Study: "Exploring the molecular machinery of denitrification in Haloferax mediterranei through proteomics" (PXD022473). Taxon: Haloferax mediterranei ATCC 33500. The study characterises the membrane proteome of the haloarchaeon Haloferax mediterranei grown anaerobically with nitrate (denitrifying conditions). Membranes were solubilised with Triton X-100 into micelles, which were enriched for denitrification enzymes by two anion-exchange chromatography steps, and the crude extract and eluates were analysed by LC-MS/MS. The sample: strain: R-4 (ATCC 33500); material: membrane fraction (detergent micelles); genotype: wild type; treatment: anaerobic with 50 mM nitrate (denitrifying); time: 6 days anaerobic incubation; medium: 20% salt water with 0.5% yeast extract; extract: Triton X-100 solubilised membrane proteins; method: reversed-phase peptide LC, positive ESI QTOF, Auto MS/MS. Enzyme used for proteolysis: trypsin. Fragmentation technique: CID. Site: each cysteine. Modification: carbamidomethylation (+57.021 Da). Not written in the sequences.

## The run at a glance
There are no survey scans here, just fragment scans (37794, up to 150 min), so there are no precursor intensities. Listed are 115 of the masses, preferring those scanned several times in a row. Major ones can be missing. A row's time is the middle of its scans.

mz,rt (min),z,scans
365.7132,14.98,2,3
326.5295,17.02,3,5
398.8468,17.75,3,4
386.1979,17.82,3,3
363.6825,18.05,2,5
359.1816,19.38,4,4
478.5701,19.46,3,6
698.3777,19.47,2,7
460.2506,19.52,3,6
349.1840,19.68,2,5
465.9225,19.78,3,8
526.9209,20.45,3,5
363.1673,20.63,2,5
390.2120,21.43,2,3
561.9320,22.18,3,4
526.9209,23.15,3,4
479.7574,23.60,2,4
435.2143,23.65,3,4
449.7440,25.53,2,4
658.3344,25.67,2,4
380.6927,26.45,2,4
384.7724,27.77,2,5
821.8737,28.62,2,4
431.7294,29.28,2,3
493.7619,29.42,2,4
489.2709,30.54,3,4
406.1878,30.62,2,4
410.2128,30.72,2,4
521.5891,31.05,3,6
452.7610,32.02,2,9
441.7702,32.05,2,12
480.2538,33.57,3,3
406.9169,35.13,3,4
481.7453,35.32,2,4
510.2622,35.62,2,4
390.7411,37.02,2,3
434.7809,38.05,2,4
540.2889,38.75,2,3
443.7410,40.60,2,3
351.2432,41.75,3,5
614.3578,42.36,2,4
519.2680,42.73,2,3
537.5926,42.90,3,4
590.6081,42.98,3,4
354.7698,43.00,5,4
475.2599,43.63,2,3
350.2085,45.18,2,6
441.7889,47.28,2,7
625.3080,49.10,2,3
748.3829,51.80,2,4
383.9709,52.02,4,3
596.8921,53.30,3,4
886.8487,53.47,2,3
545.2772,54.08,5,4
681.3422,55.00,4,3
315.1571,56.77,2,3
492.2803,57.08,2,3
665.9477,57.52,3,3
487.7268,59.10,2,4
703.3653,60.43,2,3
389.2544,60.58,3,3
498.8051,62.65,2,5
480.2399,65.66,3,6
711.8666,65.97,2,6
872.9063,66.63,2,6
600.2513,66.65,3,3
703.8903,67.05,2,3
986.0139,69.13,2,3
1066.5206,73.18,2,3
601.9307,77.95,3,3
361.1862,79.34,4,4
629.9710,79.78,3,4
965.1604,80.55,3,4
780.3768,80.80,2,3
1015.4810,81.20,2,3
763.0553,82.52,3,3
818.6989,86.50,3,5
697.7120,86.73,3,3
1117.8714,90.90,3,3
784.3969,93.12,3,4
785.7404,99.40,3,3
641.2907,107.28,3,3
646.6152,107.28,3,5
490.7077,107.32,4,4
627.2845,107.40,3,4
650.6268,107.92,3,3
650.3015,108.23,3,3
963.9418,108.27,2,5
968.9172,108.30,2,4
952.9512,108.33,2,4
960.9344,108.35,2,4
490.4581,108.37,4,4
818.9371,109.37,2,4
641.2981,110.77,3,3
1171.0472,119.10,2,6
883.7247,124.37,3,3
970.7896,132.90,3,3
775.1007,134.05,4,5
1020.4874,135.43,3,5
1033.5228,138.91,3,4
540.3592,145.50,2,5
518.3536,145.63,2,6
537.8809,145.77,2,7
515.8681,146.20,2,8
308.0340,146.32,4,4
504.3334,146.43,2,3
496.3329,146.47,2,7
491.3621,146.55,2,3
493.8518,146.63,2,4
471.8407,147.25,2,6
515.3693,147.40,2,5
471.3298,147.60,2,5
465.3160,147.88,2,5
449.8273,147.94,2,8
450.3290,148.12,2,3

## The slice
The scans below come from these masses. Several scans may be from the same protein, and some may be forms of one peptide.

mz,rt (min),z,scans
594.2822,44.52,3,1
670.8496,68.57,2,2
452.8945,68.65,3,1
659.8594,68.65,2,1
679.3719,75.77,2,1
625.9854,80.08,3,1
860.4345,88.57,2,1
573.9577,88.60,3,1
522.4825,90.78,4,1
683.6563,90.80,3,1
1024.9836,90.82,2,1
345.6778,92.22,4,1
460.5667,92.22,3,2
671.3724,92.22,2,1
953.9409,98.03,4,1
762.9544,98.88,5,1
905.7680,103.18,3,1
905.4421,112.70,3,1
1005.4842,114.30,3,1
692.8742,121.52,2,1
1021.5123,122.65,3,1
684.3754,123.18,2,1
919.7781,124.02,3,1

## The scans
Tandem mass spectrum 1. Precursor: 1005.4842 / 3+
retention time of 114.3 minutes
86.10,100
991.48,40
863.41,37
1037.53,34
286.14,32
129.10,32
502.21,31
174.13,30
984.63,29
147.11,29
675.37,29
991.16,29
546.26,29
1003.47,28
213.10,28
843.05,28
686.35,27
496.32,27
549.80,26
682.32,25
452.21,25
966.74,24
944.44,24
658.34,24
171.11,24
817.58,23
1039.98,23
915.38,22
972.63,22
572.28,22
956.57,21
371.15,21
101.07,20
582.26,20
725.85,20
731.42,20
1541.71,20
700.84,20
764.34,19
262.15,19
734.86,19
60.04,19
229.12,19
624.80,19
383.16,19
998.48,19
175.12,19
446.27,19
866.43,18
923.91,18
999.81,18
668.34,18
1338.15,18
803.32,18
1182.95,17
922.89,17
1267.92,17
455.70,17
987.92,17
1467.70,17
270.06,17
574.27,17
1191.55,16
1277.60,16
Sequences that fit:
1. DLKDEYVENGLSAIDDSLSQFVEK[Carbamyl]EK | 20%
2. DLKDEYVENGLSAIDDSLSQFVEKEK[Carbamyl] | 15%
The fragments leave the site open.
Protein: 3-hydroxyacyl-CoA dehydrogenase (hbd1, I3R4Q6), if the peptide is right
Labelled peaks for the leading candidate:
m/z 86.10: imm L/I
m/z 129.10: y1-H2O+
m/z 147.11: y1+
m/z 229.12: b2+
m/z 582.26: b10++
m/z 658.34: y5-NH3+
m/z 668.34: y11-NH3++
m/z 675.37: y5+
m/z 682.32: b12++
m/z 725.85: y12-NH3++
m/z 764.34: b6+
m/z 863.41: b7+
m/z 923.91: b17-H2O++
m/z 999.81: prec-NH3+++
m/z 1037.53: y8+
m/z 1467.70: y12+

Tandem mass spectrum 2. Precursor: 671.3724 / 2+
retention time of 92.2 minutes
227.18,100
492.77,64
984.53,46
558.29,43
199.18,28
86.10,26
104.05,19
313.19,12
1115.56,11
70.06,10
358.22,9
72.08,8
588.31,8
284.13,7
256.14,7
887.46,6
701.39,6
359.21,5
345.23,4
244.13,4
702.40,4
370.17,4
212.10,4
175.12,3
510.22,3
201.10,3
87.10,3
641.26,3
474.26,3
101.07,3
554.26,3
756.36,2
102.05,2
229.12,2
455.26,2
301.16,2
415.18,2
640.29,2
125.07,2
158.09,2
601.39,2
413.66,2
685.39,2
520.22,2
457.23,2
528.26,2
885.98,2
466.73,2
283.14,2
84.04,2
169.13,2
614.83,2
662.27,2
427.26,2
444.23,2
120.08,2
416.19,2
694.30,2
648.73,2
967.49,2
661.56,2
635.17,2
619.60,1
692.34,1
Sequences that fit:
1. ILMPWLNEGIR | 99%
Protein: 3-hydroxyacyl-CoA dehydrogenase (hbd1, I3R4Q6)
Labelled peaks:
m/z 70.06: imm P
m/z 86.10: imm L/I
m/z 87.10: imm L/I isotope
m/z 102.05: imm E
m/z 104.05: imm M
m/z 158.09: y1-NH3+
m/z 175.12: y1+
m/z 199.18: a2+
m/z 227.18: b2+
m/z 345.23: y3+
m/z 358.22: b3+
m/z 455.26: b4+
m/z 457.23: y4-NH3+
m/z 474.26: y4+
m/z 492.77: y8++
m/z 558.29: y9++
m/z 588.31: y5+
m/z 614.83: y10++
m/z 701.39: y6+
m/z 887.46: y7+
m/z 967.49: y8-NH3+
m/z 984.53: y8+
m/z 1115.56: y9+

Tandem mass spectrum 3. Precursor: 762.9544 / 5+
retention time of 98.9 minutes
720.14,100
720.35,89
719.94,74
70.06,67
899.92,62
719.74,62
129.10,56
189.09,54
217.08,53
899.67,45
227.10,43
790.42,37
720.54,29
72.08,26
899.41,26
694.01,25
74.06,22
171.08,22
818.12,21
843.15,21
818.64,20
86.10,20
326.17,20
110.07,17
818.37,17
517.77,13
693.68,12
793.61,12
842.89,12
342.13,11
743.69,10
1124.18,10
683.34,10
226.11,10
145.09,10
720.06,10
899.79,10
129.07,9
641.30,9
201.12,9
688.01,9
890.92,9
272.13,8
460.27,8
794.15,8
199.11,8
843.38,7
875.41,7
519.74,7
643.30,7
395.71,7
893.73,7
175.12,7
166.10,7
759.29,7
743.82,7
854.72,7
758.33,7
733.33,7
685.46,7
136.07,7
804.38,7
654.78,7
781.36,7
Sequences that fit:
1. TDPEVVEFAHEFSEDLGKETWESDDKPGFVTNR | 60%
Protein: 3-hydroxyacyl-CoA dehydrogenase (hbd1, I3R4Q6), if the peptide is right
Labelled peaks:
m/z 70.06: imm P
m/z 72.08: imm V
m/z 74.06: a1+
m/z 86.10: imm L/I
m/z 175.12: y1+
m/z 189.09: a2+
m/z 217.08: b2+
m/z 272.13: y2-NH3+
m/z 326.17: int. PEV
m/z 342.13: int. DPE
m/z 395.71: y7++
m/z 693.68: y18+++
m/z 694.01: y18+++ isotope
m/z 719.74: y31^5
m/z 719.94: y31^5 isotope
m/z 720.14: y31^5 2nd isotope
m/z 790.42: y7+
m/z 890.92: y15++
m/z 899.41: b8-H2O+

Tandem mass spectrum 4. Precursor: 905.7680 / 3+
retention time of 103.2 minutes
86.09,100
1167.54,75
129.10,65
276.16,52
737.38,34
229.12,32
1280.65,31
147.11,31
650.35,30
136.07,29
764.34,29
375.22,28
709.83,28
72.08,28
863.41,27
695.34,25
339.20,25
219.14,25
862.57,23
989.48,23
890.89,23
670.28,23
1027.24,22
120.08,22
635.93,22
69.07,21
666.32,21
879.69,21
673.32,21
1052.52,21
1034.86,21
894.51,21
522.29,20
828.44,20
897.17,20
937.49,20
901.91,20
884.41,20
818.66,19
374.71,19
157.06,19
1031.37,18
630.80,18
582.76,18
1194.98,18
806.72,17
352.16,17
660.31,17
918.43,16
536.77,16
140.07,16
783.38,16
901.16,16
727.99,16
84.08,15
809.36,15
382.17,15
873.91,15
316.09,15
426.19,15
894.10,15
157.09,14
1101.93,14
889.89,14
Sequences that fit:
1. DLKDEYVEN[Deamidated]GLSAIDDSLSQFVEK | 95%
Protein: 3-hydroxyacyl-CoA dehydrogenase (hbd1, I3R4Q6)
Labelled peaks:
m/z 72.08: imm V
m/z 84.08: imm K-NH3
m/z 86.09: imm L/I
m/z 120.08: imm F
m/z 129.10: y1-H2O+
m/z 147.11: y1+
m/z 229.12: b2+
m/z 276.16: y2+
m/z 339.20: b3-H2O+
m/z 375.22: y3+
m/z 522.29: y4+
m/z 582.76: b10++
m/z 650.35: y5+
m/z 737.38: y6+
m/z 764.34: b6+
m/z 863.41: b7+
m/z 889.89: b16++
m/z 918.43: y17-NH3++
m/z 937.49: y8+
m/z 1052.52: y9+
m/z 1167.54: y10+
m/z 1280.65: y11+

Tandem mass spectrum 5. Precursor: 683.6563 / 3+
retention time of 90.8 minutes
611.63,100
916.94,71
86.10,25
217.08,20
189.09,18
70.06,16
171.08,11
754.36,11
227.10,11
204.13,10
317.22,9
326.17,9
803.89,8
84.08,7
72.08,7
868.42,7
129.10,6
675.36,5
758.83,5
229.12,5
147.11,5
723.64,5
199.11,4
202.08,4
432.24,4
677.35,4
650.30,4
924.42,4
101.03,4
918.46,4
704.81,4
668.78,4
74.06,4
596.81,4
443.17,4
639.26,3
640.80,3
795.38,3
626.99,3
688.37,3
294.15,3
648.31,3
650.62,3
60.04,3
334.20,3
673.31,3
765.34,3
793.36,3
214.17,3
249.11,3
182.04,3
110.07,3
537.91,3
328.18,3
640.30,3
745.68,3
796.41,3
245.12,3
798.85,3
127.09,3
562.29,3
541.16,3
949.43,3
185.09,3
Sequences that fit:
1. TDPEVVEFAHEFSEDLGK | 99%
Protein: 3-hydroxyacyl-CoA dehydrogenase (hbd1, I3R4Q6)
Labelled peaks:
m/z 70.06: imm P
m/z 72.08: imm V
m/z 74.06: y1++
m/z 86.10: imm L/I
m/z 110.07: imm H
m/z 129.10: y1-H2O+
m/z 147.11: y1+
m/z 189.09: a2+
m/z 204.13: y2+
m/z 217.08: b2+
m/z 229.12: int. EV
m/z 317.22: y3+
m/z 326.17: int. PEV
m/z 432.24: y4+
m/z 443.17: b4+
m/z 611.63: y16+++
m/z 640.30: y11++
m/z 640.80: y11++ isotope
m/z 648.31: y6+
m/z 704.81: y12++
m/z 754.36: y13++
m/z 795.38: y7+
m/z 803.89: y14++
m/z 868.42: y15++
m/z 916.94: y16++
m/z 924.42: y8+

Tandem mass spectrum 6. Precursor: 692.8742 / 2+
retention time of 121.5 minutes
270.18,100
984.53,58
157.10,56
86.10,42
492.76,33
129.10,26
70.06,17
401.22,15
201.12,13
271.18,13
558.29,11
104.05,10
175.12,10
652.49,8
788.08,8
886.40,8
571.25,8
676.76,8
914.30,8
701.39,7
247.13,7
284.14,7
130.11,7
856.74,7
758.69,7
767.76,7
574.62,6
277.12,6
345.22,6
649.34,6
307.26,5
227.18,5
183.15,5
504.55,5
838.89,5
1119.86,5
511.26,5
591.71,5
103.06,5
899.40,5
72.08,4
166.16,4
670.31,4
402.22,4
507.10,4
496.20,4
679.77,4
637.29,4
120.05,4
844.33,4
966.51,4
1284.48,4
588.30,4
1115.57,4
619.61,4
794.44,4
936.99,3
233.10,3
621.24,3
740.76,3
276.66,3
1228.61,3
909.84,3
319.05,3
Relative to scan 2, the neutral mass is about 43.00 Da heavier. The peaks in common include that scan's y1+, y3+, y5+, y6+, y8+, y8++, y9+ and y9++. Moved by the same mass: that scan's b2+ to 270.18, b3+ to 401.22.
Sequences that fit:
1. [Carbamyl]-ILMPWLNEGIR | 90%
Protein: 3-hydroxyacyl-CoA dehydrogenase (hbd1, I3R4Q6)
Labelled peaks:
m/z 70.06: imm P
m/z 86.10: imm L/I
m/z 104.05: imm M
m/z 129.10: a1+
m/z 157.10: b1+
m/z 175.12: y1+
m/z 270.18: b2+
m/z 271.18: y2-NH3+
m/z 284.14: int. PW
m/z 345.22: y3+
m/z 401.22: b3+
m/z 492.76: y8++
m/z 558.29: y9++
m/z 588.30: y5+
m/z 701.39: y6+
m/z 966.51: y8-H2O+
m/z 984.53: y8+
m/z 1115.57: y9+

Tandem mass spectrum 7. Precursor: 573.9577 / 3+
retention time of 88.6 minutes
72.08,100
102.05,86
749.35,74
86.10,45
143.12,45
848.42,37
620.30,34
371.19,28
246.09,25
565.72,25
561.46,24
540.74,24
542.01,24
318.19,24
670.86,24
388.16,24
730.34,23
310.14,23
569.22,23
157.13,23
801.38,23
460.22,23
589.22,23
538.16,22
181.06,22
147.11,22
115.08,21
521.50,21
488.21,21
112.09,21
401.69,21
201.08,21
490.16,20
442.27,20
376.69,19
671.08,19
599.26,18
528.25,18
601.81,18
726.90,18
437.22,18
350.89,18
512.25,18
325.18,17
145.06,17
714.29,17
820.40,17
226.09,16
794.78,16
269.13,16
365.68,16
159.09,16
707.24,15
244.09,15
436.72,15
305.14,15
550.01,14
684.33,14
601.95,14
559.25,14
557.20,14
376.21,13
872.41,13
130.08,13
Sequences that fit:
1. CDLVIEAAVENMDIK | 90%
Protein: 3-hydroxyacyl-CoA dehydrogenase (hbd1, I3R4Q6)
Labelled peaks:
m/z 72.08: imm V
m/z 86.10: imm L/I
m/z 102.05: imm E
m/z 130.08: y1-NH3+
m/z 147.11: y1+
m/z 371.19: int. EAAV
m/z 460.22: y8++
m/z 488.21: b4+
m/z 490.16: int. ENMD
m/z 620.30: y5+
m/z 730.34: b6+
m/z 749.35: y6+
m/z 801.38: b7+
m/z 848.42: y7+
m/z 872.41: b8+

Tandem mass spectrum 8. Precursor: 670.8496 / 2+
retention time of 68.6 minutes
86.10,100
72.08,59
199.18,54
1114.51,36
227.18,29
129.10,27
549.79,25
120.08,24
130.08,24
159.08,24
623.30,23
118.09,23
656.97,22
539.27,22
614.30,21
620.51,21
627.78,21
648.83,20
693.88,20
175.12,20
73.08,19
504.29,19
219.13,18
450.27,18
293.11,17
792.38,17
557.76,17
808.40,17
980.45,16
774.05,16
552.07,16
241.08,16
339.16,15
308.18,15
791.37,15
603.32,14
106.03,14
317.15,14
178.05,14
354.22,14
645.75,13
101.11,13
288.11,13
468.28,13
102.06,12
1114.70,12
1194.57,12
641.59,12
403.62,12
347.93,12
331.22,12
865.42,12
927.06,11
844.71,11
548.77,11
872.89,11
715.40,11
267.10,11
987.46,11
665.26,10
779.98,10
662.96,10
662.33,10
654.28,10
Sequences that fit:
1. ILGTTDLEDLTK with a sodium ion in place of a proton (+21.982 Da) (unlocalised) | 90%
Protein: 3-hydroxyacyl-CoA dehydrogenase (hbd1, I3R4Q6)
Labelled peaks:
m/z 86.10: imm L/I
m/z 101.11: imm K
m/z 129.10: y1-H2O+
m/z 130.08: y1-NH3+
m/z 199.18: a2+
m/z 227.18: b2+
m/z 468.28: b5-H2O+
m/z 557.76: y10++
m/z 614.30: y11++
m/z 623.30: b6+
m/z 662.33: prec-NH3++
m/z 865.42: b8+
m/z 980.45: b9+
m/z 1114.51: y10+
m/z 1194.57: b11+

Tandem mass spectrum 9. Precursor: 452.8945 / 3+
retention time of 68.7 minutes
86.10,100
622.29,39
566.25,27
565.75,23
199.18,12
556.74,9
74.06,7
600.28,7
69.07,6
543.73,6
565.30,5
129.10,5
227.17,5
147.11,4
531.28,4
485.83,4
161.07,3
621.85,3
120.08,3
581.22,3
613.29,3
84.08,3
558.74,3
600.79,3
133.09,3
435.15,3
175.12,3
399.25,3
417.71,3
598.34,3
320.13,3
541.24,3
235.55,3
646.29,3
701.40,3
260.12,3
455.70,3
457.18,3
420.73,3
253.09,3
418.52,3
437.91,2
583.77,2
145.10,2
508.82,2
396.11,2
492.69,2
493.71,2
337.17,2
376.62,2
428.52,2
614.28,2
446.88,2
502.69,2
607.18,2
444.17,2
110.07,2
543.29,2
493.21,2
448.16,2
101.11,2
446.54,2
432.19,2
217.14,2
Sequences that fit: unidentified

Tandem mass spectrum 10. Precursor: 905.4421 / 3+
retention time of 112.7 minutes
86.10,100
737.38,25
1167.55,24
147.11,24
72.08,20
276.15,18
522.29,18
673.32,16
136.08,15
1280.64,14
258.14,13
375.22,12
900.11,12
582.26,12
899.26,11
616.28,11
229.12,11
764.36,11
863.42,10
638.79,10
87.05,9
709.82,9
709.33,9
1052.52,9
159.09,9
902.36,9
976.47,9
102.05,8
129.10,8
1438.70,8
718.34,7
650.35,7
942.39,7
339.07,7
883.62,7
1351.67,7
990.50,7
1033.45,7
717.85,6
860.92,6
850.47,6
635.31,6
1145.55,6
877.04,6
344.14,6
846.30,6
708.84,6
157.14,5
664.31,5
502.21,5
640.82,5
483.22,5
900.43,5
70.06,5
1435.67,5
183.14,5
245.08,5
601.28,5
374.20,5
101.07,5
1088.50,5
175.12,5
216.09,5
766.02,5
Compared with scan 4, the neutral mass is about 0.98 Da lighter. The peaks in common include scan 4's y2+, y3+, y4+, y5+, y6+, y9+, y10+ and y11+. Shifted by that mass, divided by the ion's charge: that scan's b10++ to 582.26.
Sequences that fit:
1. DLKDEYVENGLSAIDDSLSQFVEK | 99%
Protein: 3-hydroxyacyl-CoA dehydrogenase (hbd1, I3R4Q6)
Labelled peaks:
m/z 72.08: imm V
m/z 86.10: imm L/I
m/z 87.05: imm N
m/z 102.05: imm E
m/z 129.10: y1-H2O+
m/z 136.08: imm Y
m/z 147.11: y1+
m/z 229.12: b2+
m/z 245.08: int. DE
m/z 258.14: y2-H2O+
m/z 276.15: y2+
m/z 375.22: y3+
m/z 522.29: y4+
m/z 582.26: b10++
m/z 601.28: b5+
m/z 638.79: b11++
m/z 640.82: y11++
m/z 650.35: y5+
m/z 673.32: b12-H2O++
m/z 708.84: b13-H2O++
m/z 709.33: b13-NH3++
m/z 717.85: b13++
m/z 737.38: y6+
m/z 764.36: b6+
m/z 850.47: y7+
m/z 863.42: b7+
m/z 1052.52: y9+
m/z 1088.50: b9-H2O+
m/z 1167.55: y10+
m/z 1280.64: y11+
m/z 1351.67: y12+
m/z 1438.70: y13+

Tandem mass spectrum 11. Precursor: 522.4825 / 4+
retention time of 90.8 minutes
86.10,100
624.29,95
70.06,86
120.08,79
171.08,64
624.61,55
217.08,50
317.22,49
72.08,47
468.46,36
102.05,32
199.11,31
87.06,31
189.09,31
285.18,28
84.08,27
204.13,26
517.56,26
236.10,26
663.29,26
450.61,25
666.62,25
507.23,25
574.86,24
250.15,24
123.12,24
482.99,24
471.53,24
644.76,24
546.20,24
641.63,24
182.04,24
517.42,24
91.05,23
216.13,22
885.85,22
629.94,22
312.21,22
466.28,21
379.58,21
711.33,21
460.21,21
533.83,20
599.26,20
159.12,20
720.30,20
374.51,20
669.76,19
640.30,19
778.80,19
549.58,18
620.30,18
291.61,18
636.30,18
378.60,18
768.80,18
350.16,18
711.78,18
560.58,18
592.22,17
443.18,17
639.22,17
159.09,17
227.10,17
Sequences that fit: no peptide assigned

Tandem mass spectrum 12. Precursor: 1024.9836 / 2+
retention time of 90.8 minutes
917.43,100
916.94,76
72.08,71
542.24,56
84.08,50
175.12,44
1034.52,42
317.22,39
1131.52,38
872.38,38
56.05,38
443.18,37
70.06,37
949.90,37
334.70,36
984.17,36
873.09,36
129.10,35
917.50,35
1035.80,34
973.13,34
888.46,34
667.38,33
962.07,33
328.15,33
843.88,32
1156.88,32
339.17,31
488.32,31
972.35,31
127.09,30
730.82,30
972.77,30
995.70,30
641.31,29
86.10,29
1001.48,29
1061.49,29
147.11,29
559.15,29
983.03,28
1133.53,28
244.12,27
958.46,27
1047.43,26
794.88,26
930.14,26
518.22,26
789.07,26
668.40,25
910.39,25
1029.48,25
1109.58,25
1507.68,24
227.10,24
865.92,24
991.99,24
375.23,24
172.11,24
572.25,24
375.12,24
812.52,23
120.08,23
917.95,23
The same neutral mass as scan 5, in a different charge state and at about the same time. Recurring here: that scan's b4+, y1+, y3+ and y16++.
Sequences that fit:
1. TDPEVVEFAHEFSEDLGK | 90%
Protein: 3-hydroxyacyl-CoA dehydrogenase (hbd1, I3R4Q6)
Labelled peaks:
m/z 70.06: imm P
m/z 72.08: imm V
m/z 86.10: imm L/I
m/z 120.08: imm F
m/z 129.10: y1-H2O+
m/z 147.11: y1+
m/z 317.22: y3+
m/z 443.18: b4+
m/z 542.24: b5+
m/z 641.31: b6+
m/z 794.88: y14-H2O++
m/z 916.94: y16++
m/z 917.43: b8+
m/z 1061.49: y9+
m/z 1507.68: y13+

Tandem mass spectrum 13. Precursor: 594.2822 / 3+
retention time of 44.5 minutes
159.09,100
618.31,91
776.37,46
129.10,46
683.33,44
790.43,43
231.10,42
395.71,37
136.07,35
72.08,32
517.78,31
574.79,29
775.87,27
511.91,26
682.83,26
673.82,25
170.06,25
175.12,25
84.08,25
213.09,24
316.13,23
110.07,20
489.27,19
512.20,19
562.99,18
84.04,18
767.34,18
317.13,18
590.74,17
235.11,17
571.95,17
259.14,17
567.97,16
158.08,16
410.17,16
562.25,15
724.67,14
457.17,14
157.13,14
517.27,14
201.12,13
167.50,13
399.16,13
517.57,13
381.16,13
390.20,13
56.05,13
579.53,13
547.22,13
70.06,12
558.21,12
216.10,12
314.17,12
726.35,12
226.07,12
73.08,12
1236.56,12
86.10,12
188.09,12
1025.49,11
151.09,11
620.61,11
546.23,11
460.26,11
Sequences that fit:
1. ETWESDDKPGFVTNR | 99%
Protein: 3-hydroxyacyl-CoA dehydrogenase (hbd1, I3R4Q6)
Labelled peaks:
m/z 70.06: imm P
m/z 72.08: imm V
m/z 84.08: imm K-NH3
m/z 159.09: imm W
m/z 175.12: y1+
m/z 201.12: int. VT
m/z 213.09: b2-H2O+
m/z 216.10: int. TN
m/z 231.10: b2+
m/z 316.13: int. WE
m/z 390.20: y3+
m/z 395.71: y7++
m/z 399.16: b3-H2O+
m/z 489.27: y4+
m/z 517.27: y9++
m/z 546.23: b4+
m/z 574.79: y10++
m/z 618.31: y11++
m/z 673.82: y12-H2O++
m/z 682.83: y12++
m/z 767.34: y13-NH3++
m/z 775.87: y13++
m/z 776.37: y13++ isotope
m/z 790.43: y7+

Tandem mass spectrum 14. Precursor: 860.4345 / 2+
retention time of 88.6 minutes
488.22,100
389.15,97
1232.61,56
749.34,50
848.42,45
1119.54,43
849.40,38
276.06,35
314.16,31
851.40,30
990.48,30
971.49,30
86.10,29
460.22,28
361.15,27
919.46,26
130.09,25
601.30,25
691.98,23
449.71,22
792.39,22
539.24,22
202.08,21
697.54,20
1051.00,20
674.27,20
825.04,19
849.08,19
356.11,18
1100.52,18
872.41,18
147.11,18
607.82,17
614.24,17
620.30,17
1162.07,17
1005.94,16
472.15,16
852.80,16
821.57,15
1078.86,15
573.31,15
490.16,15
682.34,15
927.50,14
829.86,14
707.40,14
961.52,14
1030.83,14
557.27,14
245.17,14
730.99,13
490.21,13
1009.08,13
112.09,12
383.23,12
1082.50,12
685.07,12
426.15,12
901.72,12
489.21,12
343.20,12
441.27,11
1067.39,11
The same neutral mass as scan 7, in a different charge state and at about the same time. The peaks in common include that scan's b4+, b8+, y1+, y5+, y6+ and y7+.
Sequences that fit:
1. CDLVIEAAVENMDIK | 90%
Protein: 3-hydroxyacyl-CoA dehydrogenase (hbd1, I3R4Q6)
Labelled peaks:
m/z 86.10: imm L/I
m/z 130.09: y1-NH3+
m/z 147.11: y1+
m/z 276.06: b2+
m/z 361.15: a3+
m/z 389.15: b3+
m/z 441.27: int. DLVI
m/z 460.22: a4+
m/z 488.22: b4+
m/z 490.16: int. ENMD
m/z 601.30: b5+
m/z 607.82: y11-H2O++
m/z 620.30: y5+
m/z 749.34: y6+
m/z 848.42: y7+
m/z 851.40: prec-H2O++
m/z 872.41: b8+
m/z 919.46: y8+
m/z 971.49: b9+
m/z 990.48: y9+
m/z 1082.50: b10-H2O+
m/z 1100.52: b10+
m/z 1119.54: y10+
m/z 1232.61: y11+

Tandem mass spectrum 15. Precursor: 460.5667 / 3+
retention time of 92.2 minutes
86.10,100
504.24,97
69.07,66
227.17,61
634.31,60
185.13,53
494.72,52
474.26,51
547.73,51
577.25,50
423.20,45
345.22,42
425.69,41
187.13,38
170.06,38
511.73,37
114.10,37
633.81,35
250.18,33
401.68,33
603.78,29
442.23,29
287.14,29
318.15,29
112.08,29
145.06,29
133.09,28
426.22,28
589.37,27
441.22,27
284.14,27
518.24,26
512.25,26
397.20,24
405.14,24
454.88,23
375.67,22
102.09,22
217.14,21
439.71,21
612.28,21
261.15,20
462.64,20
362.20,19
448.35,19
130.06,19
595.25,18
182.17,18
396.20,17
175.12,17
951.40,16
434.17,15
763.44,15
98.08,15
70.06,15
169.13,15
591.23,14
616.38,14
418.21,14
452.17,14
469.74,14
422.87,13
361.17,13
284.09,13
Compared with scan 2, the neutral mass is about 37.95 Da heavier. Shared peaks include scan 2's b2+, y1+ and y3+. Shifted by that mass, divided by the ion's charge: scan 2's y8++ to 511.73, y9++ to 577.25, y10++ to 633.81.
Sequences that fit:
1. ILMPWLNEGIR plus a calcium ion in place of two protons (+37.947 Da), site not determined | 90%
Protein: 3-hydroxyacyl-CoA dehydrogenase (hbd1, I3R4Q6)
Labelled peaks:
m/z 70.06: imm P
m/z 86.10: imm L/I
m/z 112.08: imm R-NH3
m/z 175.12: y1+
m/z 227.17: b2+
m/z 345.22: y3+
m/z 361.17: y6-H2O++
m/z 454.88: prec-NH3+++
m/z 511.73: y8++
m/z 577.25: y9++
m/z 633.81: y10++

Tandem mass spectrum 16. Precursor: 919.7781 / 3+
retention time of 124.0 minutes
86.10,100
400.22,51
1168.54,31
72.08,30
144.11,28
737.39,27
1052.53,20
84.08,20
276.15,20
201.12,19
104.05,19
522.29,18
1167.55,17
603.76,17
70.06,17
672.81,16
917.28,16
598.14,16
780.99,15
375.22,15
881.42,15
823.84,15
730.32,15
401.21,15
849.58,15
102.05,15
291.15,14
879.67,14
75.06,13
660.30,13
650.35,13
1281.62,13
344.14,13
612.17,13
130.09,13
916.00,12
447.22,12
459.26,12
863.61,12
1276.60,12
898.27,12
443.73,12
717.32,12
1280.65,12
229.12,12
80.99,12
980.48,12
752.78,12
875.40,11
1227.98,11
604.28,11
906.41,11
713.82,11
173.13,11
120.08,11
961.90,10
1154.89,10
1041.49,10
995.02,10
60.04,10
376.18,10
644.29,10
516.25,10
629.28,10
Compared with scan 10, this peptide measures about 43.01 Da heavier. Recurring here: that scan's y2+, y3+, y4+, y5+, y6+, y9+, y10+ and y11+. Moved by the same mass, divided by the ion's charge: scan 10's b5+ to 644.29, b7+ to 906.41, b10++ to 603.76, b11++ to 660.30.
Sequences that fit:
1. DLK[Carbamyl]DEYVENGLSAIDDSLSQFVEK | 90%
Protein: 3-hydroxyacyl-CoA dehydrogenase (hbd1, I3R4Q6)
Labelled peaks:
m/z 60.04: imm S
m/z 72.08: imm V
m/z 84.08: imm K-NH3
m/z 86.10: imm L/I
m/z 120.08: imm F
m/z 130.09: y1-NH3+
m/z 201.12: a2+
m/z 229.12: b2+
m/z 276.15: y2+
m/z 344.14: int. IDD
m/z 375.22: y3+
m/z 400.22: b3+
m/z 522.29: y4+
m/z 603.76: b10++
m/z 644.29: b5+
m/z 650.35: y5+
m/z 660.30: b11++
m/z 737.39: y6+
m/z 906.41: b7+
m/z 1052.53: y9+
m/z 1167.55: y10+
m/z 1280.65: y11+

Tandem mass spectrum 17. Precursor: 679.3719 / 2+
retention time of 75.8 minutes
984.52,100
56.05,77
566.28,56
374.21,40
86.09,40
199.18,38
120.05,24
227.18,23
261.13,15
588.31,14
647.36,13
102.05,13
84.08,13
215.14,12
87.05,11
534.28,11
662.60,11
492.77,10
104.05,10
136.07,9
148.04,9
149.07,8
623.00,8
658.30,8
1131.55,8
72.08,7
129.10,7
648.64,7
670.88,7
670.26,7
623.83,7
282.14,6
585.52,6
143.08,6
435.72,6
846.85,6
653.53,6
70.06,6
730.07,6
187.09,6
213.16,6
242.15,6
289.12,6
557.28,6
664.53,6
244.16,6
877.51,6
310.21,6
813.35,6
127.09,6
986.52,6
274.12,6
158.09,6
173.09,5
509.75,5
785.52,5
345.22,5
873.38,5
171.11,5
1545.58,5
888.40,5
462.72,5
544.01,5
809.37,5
Compared with scan 2, this peptide measures about 16.00 Da heavier. Recurring here: scan 2's b2+, y3+, y5+, y8+ and y8++. Shifted by that mass, divided by the ion's charge: scan 2's b3+ to 374.21, y9+ to 1131.55, y9++ to 566.28.
Sequences that fit:
1. ILM[Oxidation]PWLNEGIR | 90%
Protein: 3-hydroxyacyl-CoA dehydrogenase (hbd1, I3R4Q6)
Labelled peaks:
m/z 70.06: imm P
m/z 86.09: imm L/I
m/z 104.05: imm M
m/z 158.09: y1-NH3+
m/z 171.11: int. GI
m/z 199.18: a2+
m/z 227.18: b2+
m/z 261.13: int. LM[Oxidation]
m/z 345.22: y3+
m/z 374.21: b3+
m/z 492.77: y8++
m/z 534.28: y9-CH4SO++
m/z 557.28: y9-H2O++
m/z 566.28: y9++
m/z 588.31: y5+
m/z 984.52: y8+
m/z 1131.55: y9+

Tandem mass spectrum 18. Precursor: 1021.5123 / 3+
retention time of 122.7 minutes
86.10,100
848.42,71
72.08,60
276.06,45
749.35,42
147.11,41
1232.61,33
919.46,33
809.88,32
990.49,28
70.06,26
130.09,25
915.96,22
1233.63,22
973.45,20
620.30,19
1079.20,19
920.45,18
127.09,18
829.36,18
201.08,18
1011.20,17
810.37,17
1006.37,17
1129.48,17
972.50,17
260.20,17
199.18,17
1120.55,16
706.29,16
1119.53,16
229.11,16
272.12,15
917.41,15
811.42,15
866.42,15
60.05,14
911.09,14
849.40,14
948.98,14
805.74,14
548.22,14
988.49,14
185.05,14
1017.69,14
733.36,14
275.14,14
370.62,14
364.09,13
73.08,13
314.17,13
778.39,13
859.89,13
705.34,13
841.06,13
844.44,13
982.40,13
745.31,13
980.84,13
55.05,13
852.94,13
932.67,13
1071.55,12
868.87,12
Sequences that fit:
1. ILGTTDLEDLTK[Carbamyl]CDLVIEAAVENMDIK | 15%
2. [Carbamyl]-ILGTTDLEDLTKCDLVIEAAVENMDIK | 15%
The fragments leave the site open.
Protein: 3-hydroxyacyl-CoA dehydrogenase (hbd1, I3R4Q6), if the peptide is right
Labelled peaks for the leading candidate:
m/z 72.08: imm V
m/z 86.10: imm L/I
m/z 130.09: y1-NH3+
m/z 147.11: y1+
m/z 199.18: a2+
m/z 201.08: int. EA
m/z 260.20: y2+
m/z 276.06: int. CD
m/z 620.30: y5+
m/z 749.35: y6+
m/z 809.88: b14++
m/z 848.42: y7+
m/z 866.42: b15++
m/z 915.96: b16++
m/z 919.46: y8+
m/z 972.50: b17++
m/z 973.45: y9-NH3+
m/z 990.49: y9+
m/z 1071.55: b10+
m/z 1119.53: y10+
m/z 1232.61: y11+

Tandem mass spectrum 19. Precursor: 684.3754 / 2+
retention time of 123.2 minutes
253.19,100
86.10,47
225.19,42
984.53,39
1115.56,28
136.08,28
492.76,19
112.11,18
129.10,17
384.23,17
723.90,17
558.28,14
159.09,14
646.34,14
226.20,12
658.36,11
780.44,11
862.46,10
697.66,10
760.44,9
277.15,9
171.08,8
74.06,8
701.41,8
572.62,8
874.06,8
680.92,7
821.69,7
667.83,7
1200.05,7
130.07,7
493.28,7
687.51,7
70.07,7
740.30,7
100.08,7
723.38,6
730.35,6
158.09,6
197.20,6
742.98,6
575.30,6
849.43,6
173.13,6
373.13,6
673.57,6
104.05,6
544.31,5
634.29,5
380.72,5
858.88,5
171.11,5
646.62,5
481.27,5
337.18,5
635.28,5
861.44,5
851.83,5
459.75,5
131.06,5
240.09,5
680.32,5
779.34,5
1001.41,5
Sequences that fit: unassigned

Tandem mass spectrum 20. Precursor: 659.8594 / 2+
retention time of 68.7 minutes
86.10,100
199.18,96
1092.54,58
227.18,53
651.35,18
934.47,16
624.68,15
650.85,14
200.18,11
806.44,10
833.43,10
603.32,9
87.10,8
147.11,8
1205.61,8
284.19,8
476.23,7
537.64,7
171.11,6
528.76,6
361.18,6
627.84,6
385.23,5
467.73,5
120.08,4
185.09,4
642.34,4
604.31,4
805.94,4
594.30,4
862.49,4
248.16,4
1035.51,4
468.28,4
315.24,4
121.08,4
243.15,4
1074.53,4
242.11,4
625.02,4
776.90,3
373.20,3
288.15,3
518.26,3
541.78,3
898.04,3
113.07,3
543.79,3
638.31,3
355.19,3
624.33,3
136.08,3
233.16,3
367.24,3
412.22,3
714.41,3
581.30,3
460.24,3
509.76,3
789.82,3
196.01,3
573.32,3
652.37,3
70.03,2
Against scan 8, this peptide measures about 21.98 Da lighter. Recurring here: scan 8's b2+. Shifted by that mass, divided by the ion's charge: that scan's y10+ to 1092.54, y11++ to 603.32.
Sequences that fit:
1. ILGTTDLEDLTK | 99%
Protein: 3-hydroxyacyl-CoA dehydrogenase (hbd1, I3R4Q6)
Labelled peaks:
m/z 86.10: imm L/I
m/z 147.11: y1+
m/z 171.11: int. LG
m/z 199.18: a2+
m/z 227.18: b2+
m/z 248.16: y2+
m/z 284.19: b3+
m/z 367.24: b4-H2O+
m/z 467.73: y8++
m/z 468.28: b5-H2O+
m/z 509.76: y9-NH3++
m/z 518.26: y9++
m/z 594.30: y11-H2O++
m/z 603.32: y11++
m/z 650.85: prec-H2O++
m/z 651.35: prec-NH3++
m/z 714.41: b7+
m/z 833.43: y7+
m/z 934.47: y8+
m/z 1035.51: y9+
m/z 1074.53: y10-H2O+
m/z 1092.54: y10+
m/z 1205.61: y11+

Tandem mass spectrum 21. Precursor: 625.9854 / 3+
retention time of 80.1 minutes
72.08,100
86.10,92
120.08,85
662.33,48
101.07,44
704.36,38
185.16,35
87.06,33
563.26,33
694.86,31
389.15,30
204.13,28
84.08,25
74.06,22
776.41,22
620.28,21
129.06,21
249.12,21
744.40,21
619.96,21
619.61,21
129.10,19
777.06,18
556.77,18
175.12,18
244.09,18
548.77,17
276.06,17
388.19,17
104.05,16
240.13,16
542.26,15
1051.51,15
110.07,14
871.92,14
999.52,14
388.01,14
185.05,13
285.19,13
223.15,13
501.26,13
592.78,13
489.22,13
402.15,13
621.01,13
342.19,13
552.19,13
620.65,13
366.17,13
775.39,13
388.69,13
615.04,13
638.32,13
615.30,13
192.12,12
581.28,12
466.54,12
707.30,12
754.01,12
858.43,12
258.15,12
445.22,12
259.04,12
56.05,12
Sequences that fit:
1. CDLVIEAAVENMDIKR | 90%
Protein: 3-hydroxyacyl-CoA dehydrogenase (hbd1, I3R4Q6)
Labelled peaks:
m/z 72.08: imm V
m/z 84.08: imm K-NH3
m/z 86.10: imm L/I
m/z 87.06: imm N
m/z 104.05: imm M
m/z 175.12: y1+
m/z 276.06: b2+
m/z 389.15: b3+
m/z 638.32: y11++
m/z 694.86: y12++
m/z 744.40: y13++
m/z 776.41: y6+

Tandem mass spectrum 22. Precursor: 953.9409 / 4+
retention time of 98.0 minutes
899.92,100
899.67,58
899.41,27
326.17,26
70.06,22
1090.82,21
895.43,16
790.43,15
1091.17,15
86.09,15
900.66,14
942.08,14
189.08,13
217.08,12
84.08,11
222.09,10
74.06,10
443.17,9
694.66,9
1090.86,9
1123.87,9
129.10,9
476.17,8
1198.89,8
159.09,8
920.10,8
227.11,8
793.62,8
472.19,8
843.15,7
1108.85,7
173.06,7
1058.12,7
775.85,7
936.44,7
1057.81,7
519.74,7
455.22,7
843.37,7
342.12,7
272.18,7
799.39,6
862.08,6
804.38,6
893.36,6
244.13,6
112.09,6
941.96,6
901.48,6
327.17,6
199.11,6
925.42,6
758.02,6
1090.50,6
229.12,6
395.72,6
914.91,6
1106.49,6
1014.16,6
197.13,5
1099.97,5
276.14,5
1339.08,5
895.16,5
Sequences that fit: unassigned

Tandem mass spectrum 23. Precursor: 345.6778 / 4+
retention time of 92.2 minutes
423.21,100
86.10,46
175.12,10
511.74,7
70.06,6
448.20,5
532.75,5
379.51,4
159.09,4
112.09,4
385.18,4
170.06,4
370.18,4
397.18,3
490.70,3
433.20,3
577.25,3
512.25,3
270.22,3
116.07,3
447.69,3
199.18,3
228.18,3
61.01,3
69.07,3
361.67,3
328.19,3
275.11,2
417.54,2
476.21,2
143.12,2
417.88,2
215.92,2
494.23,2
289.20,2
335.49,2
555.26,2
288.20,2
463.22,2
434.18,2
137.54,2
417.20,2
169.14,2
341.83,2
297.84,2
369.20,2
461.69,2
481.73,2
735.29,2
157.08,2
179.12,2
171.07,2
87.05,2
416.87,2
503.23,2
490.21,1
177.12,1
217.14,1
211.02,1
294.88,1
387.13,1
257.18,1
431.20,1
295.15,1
Sequences that fit:
1. ILMPWLNEGIR, carrying a calcium ion in place of two protons (+37.947 Da) at an undetermined site | 45%
Protein: 3-hydroxyacyl-CoA dehydrogenase (hbd1, I3R4Q6), if the peptide is right
Labelled peaks:
m/z 70.06: imm P
m/z 86.10: imm L/I
m/z 112.09: imm R-NH3
m/z 159.09: imm W
m/z 175.12: y1+
m/z 199.18: a2+
m/z 288.20: y2+
m/z 328.19: y3-NH3+
m/z 370.18: y6++
m/z 463.22: y7++
m/z 503.23: y8-NH3++
m/z 511.74: y8++
m/z 577.25: y9++

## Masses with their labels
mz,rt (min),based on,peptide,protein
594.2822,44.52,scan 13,ETWESDDKPGFVTNR,hbd1
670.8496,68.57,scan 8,ILGTTDLEDLTK with a sodium ion in place of a proton (+21.982 Da) (unlocalised),hbd1
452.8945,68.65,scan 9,no label,-
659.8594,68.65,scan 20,ILGTTDLEDLTK,hbd1
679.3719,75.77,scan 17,ILM[Oxidation]PWLNEGIR,hbd1
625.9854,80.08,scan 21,CDLVIEAAVENMDIKR,hbd1
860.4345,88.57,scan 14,CDLVIEAAVENMDIK,hbd1
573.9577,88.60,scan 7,CDLVIEAAVENMDIK,hbd1
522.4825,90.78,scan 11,no label,-
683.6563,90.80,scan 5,TDPEVVEFAHEFSEDLGK,hbd1
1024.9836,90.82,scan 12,TDPEVVEFAHEFSEDLGK,hbd1
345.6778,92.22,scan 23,"ILMPWLNEGIR, carrying a calcium ion in place of two protons (+37.947 Da) at an undetermined site (only a guess)","hbd1, if the peptide is right"
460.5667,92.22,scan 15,ILMPWLNEGIR with a calcium ion in place of two protons (+37.947 Da); the site is not settled,hbd1
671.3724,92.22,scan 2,ILMPWLNEGIR,hbd1
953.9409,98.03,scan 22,no label,-
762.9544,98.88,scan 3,TDPEVVEFAHEFSEDLGKETWESDDKPGFVTNR (uncertain),"hbd1, if the peptide is right"
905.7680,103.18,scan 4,DLKDEYVEN[Deamidated]GLSAIDDSLSQFVEK,hbd1
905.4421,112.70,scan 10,DLKDEYVENGLSAIDDSLSQFVEK,hbd1
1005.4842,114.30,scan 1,DLKDEYVENGLSAIDDSLSQFVEK[Carbamyl]EK (only a guess),"hbd1, if the peptide is right"
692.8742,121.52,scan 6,[Carbamyl]-ILMPWLNEGIR,hbd1
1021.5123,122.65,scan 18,ILGTTDLEDLTK[Carbamyl]CDLVIEAAVENMDIK (only a guess),"hbd1, if the peptide is right"
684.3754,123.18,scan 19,no label,-
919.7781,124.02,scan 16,DLK[Carbamyl]DEYVENGLSAIDDSLSQFVEK,hbd1

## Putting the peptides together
- Scans 2, 4, 5, 6, 7, 8, 10, 12, 13, 14, 15, 16, 17, 20 and 21: 7 peptides of 3-hydroxyacyl-CoA dehydrogenase (hbd1, I3R4Q6). These scans cover residues 37-60, 75-102 and 163-206 of its 286 residues. Scans 1, 3, 18 and 23 may belong here too.